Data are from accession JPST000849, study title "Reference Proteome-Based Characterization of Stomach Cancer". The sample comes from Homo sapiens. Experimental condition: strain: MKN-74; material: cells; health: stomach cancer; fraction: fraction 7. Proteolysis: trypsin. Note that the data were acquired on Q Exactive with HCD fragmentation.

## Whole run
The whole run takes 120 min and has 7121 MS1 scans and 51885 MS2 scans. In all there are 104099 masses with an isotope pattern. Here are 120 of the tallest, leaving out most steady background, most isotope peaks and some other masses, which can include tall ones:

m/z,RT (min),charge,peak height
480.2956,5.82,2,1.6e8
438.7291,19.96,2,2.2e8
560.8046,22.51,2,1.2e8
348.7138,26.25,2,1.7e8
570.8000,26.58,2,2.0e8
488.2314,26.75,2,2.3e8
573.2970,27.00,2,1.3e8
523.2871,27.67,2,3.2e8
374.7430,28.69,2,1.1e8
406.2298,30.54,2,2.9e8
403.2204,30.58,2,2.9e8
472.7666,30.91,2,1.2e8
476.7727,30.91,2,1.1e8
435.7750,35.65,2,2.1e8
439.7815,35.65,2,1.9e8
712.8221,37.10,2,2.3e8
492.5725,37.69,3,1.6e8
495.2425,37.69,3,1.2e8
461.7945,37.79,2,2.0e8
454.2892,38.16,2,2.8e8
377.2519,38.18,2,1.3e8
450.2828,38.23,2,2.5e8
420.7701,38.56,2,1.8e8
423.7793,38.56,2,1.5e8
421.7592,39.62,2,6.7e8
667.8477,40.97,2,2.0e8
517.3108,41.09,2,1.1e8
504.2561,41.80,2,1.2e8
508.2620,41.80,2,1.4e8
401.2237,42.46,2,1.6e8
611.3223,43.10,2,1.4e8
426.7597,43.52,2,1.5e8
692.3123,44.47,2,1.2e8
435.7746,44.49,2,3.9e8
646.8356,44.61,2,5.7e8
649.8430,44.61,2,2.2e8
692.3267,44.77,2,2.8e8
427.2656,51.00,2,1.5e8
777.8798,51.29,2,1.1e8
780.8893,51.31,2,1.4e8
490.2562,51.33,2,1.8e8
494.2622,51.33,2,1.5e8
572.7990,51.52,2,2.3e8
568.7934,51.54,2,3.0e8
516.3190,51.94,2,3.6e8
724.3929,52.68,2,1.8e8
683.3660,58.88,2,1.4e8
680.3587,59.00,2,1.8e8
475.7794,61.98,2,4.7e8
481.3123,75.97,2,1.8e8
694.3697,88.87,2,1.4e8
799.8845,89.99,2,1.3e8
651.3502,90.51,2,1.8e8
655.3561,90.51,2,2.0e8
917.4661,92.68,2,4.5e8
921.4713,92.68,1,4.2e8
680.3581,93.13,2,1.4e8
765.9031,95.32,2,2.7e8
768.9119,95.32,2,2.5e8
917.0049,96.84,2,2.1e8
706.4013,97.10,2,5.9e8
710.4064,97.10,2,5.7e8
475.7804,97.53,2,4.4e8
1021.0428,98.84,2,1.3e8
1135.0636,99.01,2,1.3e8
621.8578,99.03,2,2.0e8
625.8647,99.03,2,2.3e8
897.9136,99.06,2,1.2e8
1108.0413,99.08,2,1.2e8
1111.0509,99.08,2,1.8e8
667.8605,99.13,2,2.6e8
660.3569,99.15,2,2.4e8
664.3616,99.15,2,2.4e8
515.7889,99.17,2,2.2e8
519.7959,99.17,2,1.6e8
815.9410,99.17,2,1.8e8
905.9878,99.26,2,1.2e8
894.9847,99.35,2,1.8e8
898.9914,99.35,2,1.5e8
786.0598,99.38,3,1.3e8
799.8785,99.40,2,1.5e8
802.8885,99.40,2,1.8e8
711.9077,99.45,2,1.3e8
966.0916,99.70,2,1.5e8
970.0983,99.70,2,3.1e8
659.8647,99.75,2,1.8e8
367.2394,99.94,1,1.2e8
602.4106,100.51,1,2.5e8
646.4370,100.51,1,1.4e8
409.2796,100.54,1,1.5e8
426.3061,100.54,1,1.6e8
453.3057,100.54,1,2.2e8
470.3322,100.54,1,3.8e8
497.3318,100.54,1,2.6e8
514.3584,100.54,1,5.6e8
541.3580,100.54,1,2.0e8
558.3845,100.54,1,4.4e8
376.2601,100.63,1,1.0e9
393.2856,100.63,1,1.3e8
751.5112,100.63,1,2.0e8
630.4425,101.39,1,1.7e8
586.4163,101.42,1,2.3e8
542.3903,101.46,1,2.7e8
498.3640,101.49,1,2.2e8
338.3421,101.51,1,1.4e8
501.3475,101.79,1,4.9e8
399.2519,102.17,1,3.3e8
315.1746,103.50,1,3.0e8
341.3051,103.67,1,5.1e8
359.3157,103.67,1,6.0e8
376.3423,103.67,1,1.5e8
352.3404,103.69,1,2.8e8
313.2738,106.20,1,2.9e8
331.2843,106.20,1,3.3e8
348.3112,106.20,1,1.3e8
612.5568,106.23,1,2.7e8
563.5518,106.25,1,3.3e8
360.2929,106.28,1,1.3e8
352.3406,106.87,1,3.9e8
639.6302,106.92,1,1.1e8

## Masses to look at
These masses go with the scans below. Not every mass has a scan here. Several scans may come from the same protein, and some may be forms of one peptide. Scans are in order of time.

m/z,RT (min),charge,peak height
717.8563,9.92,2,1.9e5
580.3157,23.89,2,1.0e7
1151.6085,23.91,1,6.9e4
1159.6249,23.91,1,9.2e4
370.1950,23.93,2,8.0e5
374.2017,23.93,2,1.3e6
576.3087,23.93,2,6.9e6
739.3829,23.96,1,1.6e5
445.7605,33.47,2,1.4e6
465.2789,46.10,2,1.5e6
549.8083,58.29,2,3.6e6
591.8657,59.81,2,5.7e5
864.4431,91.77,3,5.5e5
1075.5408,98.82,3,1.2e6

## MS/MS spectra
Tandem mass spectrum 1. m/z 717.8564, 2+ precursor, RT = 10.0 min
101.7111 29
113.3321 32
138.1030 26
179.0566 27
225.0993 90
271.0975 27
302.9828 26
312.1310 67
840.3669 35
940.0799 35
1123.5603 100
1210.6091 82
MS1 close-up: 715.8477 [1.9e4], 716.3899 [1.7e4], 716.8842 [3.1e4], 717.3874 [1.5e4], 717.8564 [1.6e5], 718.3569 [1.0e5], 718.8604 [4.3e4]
Identified fragments: 225.0993 b2, 312.1310 b3, 1123.5603 y11, 1210.6091 y12
Sequence: SHSPSASQSGSQLR[Label:13C(6)]
P(correct): 60%

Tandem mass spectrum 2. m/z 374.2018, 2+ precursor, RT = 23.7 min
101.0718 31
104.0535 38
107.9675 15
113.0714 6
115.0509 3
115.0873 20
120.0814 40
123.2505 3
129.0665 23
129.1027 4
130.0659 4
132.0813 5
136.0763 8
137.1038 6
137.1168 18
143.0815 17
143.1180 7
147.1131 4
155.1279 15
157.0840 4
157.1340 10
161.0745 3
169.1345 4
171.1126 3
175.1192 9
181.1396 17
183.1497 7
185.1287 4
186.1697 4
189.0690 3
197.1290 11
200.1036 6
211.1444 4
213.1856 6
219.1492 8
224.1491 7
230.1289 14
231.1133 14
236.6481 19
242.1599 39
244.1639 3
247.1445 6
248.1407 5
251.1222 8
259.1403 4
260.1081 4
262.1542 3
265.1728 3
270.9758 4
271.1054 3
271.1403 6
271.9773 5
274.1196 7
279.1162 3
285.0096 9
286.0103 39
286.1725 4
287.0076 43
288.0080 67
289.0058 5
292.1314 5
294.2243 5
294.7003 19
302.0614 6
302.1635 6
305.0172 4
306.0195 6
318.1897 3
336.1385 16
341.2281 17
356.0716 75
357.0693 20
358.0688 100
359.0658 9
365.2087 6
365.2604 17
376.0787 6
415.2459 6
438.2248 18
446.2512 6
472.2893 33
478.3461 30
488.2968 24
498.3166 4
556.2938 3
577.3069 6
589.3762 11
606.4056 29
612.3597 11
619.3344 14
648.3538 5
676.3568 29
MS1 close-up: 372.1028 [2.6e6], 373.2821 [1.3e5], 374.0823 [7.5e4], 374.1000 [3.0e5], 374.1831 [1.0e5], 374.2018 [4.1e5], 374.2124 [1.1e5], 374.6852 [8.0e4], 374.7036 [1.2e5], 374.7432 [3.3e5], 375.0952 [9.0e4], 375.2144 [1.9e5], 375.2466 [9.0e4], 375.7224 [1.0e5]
Identified fragments: 101.0718 a2, 104.0535 Imm-M, 120.0814 Imm-F, 129.0665 b2, 137.1168 y1-H2O, 155.1279 y1, 224.1491 y2-H2O, 242.1599 y2, 260.1081 b3, 336.1385 internal GMF, 341.2281 y3, 488.2968 y4, 619.3344 y5, 676.3568 y6
Sequence: AGMFVSK[Label:13C(6)15N(2)]
P(correct): 99%

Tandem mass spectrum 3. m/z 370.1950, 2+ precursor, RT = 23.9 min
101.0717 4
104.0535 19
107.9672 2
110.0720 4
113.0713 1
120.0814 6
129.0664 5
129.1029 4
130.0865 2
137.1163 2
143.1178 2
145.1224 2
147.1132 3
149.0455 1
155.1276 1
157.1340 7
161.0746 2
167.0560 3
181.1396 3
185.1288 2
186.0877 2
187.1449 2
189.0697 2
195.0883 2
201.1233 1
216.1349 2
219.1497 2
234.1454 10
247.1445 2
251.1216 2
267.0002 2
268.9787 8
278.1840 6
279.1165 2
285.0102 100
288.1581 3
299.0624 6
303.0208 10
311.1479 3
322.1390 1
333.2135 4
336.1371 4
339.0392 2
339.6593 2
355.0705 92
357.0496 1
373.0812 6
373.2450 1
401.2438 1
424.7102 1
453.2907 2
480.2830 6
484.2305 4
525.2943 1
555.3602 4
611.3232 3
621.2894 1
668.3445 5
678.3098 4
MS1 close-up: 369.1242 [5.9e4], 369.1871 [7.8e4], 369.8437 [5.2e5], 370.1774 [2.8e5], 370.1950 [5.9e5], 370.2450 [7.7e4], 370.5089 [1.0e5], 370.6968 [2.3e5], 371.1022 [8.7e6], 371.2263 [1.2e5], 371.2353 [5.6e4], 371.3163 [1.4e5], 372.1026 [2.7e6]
Compared with scan 2, the neutral mass is about 8.01 Da lighter. The peaks in common include scan 2's b2. Moved by the same mass: scan 2's y1 to 147.1132, y2 to 234.1454, y3 to 333.2135, y4 to 480.2830, y5 to 611.3232.
Identified fragments: 101.0717 a2, 104.0535 Imm-M, 120.0814 Imm-F, 129.0664 b2, 129.1029 y1-H2O, 130.0865 y1-NH3, 147.1132 y1, 216.1349 y2-H2O, 234.1454 y2, 333.2135 y3, 480.2830 y4, 611.3232 y5, 668.3445 y6
Sequence: AGMFVSK
P(correct): 99%

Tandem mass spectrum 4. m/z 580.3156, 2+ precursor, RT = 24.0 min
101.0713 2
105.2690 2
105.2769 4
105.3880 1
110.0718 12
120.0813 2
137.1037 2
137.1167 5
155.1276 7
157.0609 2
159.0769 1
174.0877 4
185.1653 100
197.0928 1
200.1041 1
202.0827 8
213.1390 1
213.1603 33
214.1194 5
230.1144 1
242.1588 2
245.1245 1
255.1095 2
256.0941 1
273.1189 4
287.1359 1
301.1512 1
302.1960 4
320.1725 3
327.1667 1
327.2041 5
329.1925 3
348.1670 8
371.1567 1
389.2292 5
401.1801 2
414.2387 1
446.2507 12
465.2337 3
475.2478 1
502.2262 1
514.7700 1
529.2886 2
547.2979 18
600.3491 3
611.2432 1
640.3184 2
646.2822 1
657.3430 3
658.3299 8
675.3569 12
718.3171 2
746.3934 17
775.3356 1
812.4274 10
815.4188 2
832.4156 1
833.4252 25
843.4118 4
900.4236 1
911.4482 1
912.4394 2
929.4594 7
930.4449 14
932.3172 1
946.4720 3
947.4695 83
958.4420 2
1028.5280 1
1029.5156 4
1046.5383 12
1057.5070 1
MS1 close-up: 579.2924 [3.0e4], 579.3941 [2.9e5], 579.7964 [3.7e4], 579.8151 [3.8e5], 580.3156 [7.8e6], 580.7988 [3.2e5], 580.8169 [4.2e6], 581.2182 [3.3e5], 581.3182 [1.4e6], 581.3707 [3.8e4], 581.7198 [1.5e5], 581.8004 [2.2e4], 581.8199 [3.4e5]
Identified fragments: 101.0713 Imm-Q, 120.0813 Imm-F, 137.1167 y1-H2O, 155.1276 y1, 159.0769 internal SA, 174.0877 internal NS-CO, 185.1653 a2, 200.1041 internal AQ, 202.0827 internal NS, 213.1603 b2, 214.1194 internal VN, 230.1144 internal QT, 255.1095 internal NSA-H2O, 273.1189 internal NSA, 287.1359 internal SAQ, 301.1512 internal VNS, 302.1960 y2, 327.2041 b3, 389.2292 y3, 401.1801 internal NSAQ, 414.2387 b4, 446.2507 y4, 465.2337 y9-H2O++, 514.7700 y10-H2O++, 529.2886 y5-H2O, 547.2979 y5, 657.3430 y6-H2O, 658.3299 y6-NH3, 675.3569 y6, 746.3934 y7, 815.4188 y8-H2O, 833.4252 y8, 929.4594 y9-H2O, 930.4449 y9-NH3, 947.4695 y9, 1028.5280 y10-H2O, 1029.5156 y10-NH3, 1046.5383 y10
Sequence: IVNSAQTGSFK[Label:13C(6)15N(2)]
P(correct): 99%

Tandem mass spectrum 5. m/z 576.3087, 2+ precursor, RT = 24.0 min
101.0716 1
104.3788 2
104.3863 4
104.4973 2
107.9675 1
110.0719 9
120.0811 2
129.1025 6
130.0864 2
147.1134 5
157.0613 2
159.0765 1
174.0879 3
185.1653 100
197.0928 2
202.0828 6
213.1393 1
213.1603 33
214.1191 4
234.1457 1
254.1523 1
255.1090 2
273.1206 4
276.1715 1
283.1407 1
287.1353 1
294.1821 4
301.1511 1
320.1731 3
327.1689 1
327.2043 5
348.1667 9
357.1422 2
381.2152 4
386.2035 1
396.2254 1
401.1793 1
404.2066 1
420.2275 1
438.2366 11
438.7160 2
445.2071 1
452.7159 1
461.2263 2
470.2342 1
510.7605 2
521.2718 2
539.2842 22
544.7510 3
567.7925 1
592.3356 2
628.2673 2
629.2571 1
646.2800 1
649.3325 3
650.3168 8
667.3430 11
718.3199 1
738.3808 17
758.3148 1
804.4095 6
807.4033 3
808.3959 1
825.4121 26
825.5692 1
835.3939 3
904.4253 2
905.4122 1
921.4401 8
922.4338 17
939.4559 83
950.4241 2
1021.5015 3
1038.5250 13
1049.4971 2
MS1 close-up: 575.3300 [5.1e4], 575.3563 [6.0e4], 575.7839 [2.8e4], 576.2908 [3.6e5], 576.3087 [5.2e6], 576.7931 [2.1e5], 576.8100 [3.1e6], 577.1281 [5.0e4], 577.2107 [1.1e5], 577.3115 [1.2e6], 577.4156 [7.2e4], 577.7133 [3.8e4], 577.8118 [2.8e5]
Relative to scan 4, this peptide measures about 8.01 Da lighter. Recurring here: scan 4's b2 and b3. Shifted by that mass: scan 4's y1 to 147.1134, y2 to 294.1821, y3 to 381.2152, y4 to 438.2366, y5 to 539.2842.
Identified fragments: 101.0716 Imm-Q, 120.0811 Imm-F, 129.1025 y1-H2O, 130.0864 y1-NH3, 147.1134 y1, 159.0765 internal SA, 174.0879 internal NS-CO, 185.1653 a2, 202.0828 internal NS, 213.1603 b2, 214.1191 internal VN, 255.1090 internal NSA-H2O, 273.1206 internal NSA, 276.1715 y2-H2O, 283.1407 internal VNS-H2O, 287.1353 internal SAQ, 294.1821 y2, 301.1511 internal VNS, 327.2043 b3, 381.2152 y3, 396.2254 b4-H2O, 401.1793 internal NSAQ, 404.2066 y8-H2O++, 420.2275 y4-H2O, 438.2366 y4, 461.2263 y9-H2O++, 470.2342 y9++, 510.7605 y10-H2O++, 521.2718 y5-H2O, 539.2842 y5, 567.7925 precursor-NH3++, 649.3325 y6-H2O, 650.3168 y6-NH3, 667.3430 y6, 738.3808 y7, 807.4033 y8-H2O, 825.4121 y8, 921.4401 y9-H2O, 922.4338 y9-NH3, 939.4559 y9, 1021.5015 y10-NH3, 1038.5250 y10
Sequence: IVNSAQTGSFK
P(correct): 99%

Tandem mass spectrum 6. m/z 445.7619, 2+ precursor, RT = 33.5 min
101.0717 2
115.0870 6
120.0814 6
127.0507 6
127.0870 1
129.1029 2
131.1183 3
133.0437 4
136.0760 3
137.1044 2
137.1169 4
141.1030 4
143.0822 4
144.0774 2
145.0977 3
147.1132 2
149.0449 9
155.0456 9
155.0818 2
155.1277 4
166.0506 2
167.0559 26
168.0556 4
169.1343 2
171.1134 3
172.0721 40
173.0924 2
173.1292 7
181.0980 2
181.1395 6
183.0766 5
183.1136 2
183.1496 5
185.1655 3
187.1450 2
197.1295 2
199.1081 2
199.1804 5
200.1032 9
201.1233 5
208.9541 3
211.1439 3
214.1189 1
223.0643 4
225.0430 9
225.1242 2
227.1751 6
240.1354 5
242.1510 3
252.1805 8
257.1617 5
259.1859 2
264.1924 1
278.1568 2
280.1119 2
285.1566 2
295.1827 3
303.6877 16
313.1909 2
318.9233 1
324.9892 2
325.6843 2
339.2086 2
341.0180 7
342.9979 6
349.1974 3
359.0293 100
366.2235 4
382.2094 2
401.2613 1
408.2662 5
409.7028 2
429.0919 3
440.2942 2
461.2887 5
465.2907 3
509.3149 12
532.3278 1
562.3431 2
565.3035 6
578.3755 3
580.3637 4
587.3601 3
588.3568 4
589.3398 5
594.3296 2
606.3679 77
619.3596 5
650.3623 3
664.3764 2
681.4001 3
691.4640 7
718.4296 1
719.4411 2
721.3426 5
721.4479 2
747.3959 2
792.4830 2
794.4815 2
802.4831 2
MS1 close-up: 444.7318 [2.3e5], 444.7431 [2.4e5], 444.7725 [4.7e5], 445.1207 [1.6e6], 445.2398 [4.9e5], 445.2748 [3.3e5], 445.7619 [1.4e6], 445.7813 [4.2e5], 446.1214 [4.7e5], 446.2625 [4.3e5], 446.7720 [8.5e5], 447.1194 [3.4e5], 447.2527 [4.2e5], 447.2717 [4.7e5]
Identified fragments: 144.0774 a2, 155.0456 b2-NH3, 172.0721 b2, 181.1395 y1, 257.1617 a3, 278.1568 y2-NH3, 285.1566 b3, 295.1827 y2, 303.6877 y5++, 382.2094 b4, 408.2662 y3, 509.3149 y4, 588.3568 y5-H2O, 589.3398 y5-NH3, 606.3679 y5
Sequence: GNIPTLNR[Label:13C(6)]
P(correct): 99%

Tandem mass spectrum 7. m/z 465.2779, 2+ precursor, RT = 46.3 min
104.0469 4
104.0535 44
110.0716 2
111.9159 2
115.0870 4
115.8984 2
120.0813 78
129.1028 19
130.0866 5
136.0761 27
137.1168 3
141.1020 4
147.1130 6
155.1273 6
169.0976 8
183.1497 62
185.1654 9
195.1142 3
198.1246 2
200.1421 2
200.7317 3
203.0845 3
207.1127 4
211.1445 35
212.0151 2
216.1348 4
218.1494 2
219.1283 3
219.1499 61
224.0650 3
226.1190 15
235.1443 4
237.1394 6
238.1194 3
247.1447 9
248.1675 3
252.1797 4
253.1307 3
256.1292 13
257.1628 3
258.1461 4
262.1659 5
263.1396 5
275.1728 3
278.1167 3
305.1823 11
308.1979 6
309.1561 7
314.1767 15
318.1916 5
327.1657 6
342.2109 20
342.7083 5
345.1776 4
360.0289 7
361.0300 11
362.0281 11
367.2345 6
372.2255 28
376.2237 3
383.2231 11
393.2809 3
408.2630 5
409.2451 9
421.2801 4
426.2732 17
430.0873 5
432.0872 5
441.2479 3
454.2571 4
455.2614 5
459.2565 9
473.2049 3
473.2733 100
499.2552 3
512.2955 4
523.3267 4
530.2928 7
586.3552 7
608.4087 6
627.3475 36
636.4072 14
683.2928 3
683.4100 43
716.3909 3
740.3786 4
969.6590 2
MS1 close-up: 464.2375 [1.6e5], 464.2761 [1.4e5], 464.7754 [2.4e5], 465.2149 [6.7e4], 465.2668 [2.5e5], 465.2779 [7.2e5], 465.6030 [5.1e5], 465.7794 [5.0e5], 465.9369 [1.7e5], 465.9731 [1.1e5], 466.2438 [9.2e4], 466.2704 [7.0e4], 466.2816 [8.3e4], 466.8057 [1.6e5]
Identified fragments: 120.0813 Imm-F, 129.1028 y1-H2O, 130.0866 y1-NH3, 147.1130 y1, 218.1494 y2, 219.1499 a2, 237.1394 y5++, 238.1194 internal PAS-H2O, 247.1447 b2, 256.1292 internal PAS, 305.1823 y3, 308.1979 internal PLP, 327.1657 internal PASA, 342.2109 y7++, 376.2237 y4, 455.2614 y5-H2O, 473.2733 y5, 586.3552 y6, 683.4100 y7
Sequence: FVPLPASAK
P(correct): 99%

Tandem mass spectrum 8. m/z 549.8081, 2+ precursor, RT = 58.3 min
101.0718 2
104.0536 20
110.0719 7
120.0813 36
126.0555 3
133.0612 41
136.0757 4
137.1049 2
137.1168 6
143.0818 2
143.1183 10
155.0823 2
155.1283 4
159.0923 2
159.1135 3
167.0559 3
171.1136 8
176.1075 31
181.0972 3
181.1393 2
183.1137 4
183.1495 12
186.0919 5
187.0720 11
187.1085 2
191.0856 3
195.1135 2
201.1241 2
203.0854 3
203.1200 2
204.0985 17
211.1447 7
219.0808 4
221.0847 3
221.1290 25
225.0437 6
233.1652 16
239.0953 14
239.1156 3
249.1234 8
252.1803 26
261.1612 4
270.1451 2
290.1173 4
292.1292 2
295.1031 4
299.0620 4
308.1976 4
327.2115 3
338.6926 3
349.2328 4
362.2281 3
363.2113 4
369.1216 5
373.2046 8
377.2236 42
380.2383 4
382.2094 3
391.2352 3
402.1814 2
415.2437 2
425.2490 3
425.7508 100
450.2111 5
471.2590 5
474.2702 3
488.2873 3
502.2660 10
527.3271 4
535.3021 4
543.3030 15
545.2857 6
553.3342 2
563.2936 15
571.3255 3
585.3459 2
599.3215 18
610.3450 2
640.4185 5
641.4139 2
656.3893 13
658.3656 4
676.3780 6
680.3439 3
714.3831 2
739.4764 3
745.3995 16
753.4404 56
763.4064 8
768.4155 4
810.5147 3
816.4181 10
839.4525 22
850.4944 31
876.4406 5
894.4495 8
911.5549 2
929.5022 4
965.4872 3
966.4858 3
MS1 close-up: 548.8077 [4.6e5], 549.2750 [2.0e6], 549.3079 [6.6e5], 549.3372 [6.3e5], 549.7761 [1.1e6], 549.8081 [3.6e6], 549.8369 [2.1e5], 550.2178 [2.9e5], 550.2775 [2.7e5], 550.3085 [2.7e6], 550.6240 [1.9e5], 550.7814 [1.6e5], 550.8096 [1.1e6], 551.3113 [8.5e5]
Identified fragments: 101.0718 Imm-Q, 120.0813 Imm-F, 136.0757 Imm-Y, 137.1168 y1-H2O, 155.1283 y1, 183.1495 internal PI-CO, 195.1135 internal PP, 211.1447 internal PI, 221.1290 a2, 249.1234 b2, 252.1803 y2, 292.1292 internal YQ, 308.1976 internal PPI, 362.2281 y3-H2O, 363.2113 y3-NH3, 377.2236 y6++, 380.2383 y3, 425.7508 y7++, 471.2590 internal PPIY, 502.2660 internal PIYQ, 543.3030 y4, 599.3215 internal PPIYQ, 656.3893 y5, 753.4404 y6, 850.4944 y7
Sequence: FTPPIYQPK[Label:13C(6)15N(2)]
P(correct): 99%

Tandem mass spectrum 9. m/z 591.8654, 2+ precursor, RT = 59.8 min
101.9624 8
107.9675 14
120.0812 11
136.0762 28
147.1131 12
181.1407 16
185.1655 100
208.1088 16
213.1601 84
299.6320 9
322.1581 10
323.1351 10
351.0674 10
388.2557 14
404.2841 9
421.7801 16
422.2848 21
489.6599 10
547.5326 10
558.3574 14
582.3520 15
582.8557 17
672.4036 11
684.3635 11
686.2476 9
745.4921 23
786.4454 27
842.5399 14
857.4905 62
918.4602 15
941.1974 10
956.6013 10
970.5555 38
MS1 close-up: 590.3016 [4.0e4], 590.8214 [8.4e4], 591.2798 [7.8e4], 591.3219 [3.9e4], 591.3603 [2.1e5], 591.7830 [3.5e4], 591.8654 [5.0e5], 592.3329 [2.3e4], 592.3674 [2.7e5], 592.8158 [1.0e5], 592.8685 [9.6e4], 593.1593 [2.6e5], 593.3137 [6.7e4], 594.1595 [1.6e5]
Identified fragments: 147.1131 y1, 185.1655 a2, 213.1601 b2, 388.2557 y4, 558.3574 y6, 582.8557 precursor-H2O++, 672.4036 y7, 786.4454 y8, 857.4905 y9, 970.5555 y10
Sequence: VLIANNGIAAVK
P(correct): 99%

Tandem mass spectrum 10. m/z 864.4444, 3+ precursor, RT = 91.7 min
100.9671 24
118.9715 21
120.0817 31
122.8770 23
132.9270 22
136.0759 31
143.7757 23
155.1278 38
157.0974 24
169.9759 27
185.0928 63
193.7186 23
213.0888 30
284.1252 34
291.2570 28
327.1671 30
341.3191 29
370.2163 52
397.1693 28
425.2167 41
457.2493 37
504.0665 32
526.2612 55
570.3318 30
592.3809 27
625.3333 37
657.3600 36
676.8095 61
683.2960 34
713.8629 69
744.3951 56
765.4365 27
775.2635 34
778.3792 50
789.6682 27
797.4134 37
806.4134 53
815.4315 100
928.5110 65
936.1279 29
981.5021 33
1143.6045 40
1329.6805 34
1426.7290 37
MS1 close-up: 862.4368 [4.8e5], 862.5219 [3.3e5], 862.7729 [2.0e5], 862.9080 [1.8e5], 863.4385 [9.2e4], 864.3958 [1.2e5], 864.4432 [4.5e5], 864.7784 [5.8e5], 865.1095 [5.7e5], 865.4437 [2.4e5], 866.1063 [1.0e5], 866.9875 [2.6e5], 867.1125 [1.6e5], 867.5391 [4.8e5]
Identified fragments: 155.1278 y1, 157.0974 internal PS-CO, 185.0928 internal PS, 284.1252 internal PDA, 370.2163 y3, 397.1693 internal PSPD, 457.2493 y4, 526.2612 b5, 570.3318 y5, 625.3333 b6, 657.3600 y6, 713.8629 y14++, 744.3951 y7, 797.4134 y8-H2O, 815.4315 y8, 928.5110 y9, 981.5021 b10, 1143.6045 y11, 1329.6805 y13, 1426.7290 y14
Sequence: TPNNVVSTPAPSPDASQLASSLSSQK[Label:13C(6)15N(2)]
P(correct): 99%

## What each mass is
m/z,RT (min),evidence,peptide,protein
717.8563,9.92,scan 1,SHSPSASQSGSQLR[Label:13C(6)] (uncertain),"LMO7, if the peptide is right"
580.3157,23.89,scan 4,IVNSAQTGSFK[Label:13C(6)15N(2)],ATP5MG
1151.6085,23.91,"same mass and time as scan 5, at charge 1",IVNSAQTGSFK,ATP5MG
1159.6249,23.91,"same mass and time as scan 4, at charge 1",IVNSAQTGSFK[Label:13C(6)15N(2)],ATP5MG
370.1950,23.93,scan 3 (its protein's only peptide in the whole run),AGMFVSK,MARS1 (rests on one peptide)
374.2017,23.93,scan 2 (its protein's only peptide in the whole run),AGMFVSK[Label:13C(6)15N(2)],MARS1 (rests on one peptide)
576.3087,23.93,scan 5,IVNSAQTGSFK,ATP5MG
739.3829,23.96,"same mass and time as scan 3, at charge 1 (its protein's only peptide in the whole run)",AGMFVSK,MARS1 (rests on one peptide)
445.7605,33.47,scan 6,GNIPTLNR[Label:13C(6)],ACACA
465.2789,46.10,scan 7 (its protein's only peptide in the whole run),FVPLPASAK,TAPBP (rests on one peptide)
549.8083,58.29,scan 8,FTPPIYQPK[Label:13C(6)15N(2)],MRPL45
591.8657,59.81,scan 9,VLIANNGIAAVK,ACACA (or a close relative)
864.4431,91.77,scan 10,TPNNVVSTPAPSPDASQLASSLSSQK[Label:13C(6)15N(2)],LMO7
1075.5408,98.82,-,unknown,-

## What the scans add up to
- Scans 6 and 9: 2 peptides of Acetyl-CoA carboxylase 1 (ACACA, Q13085). These scans cover residues 121-132 and 1192-1199 of its 2346 residues. 1 of the peptides could also come from a close relative.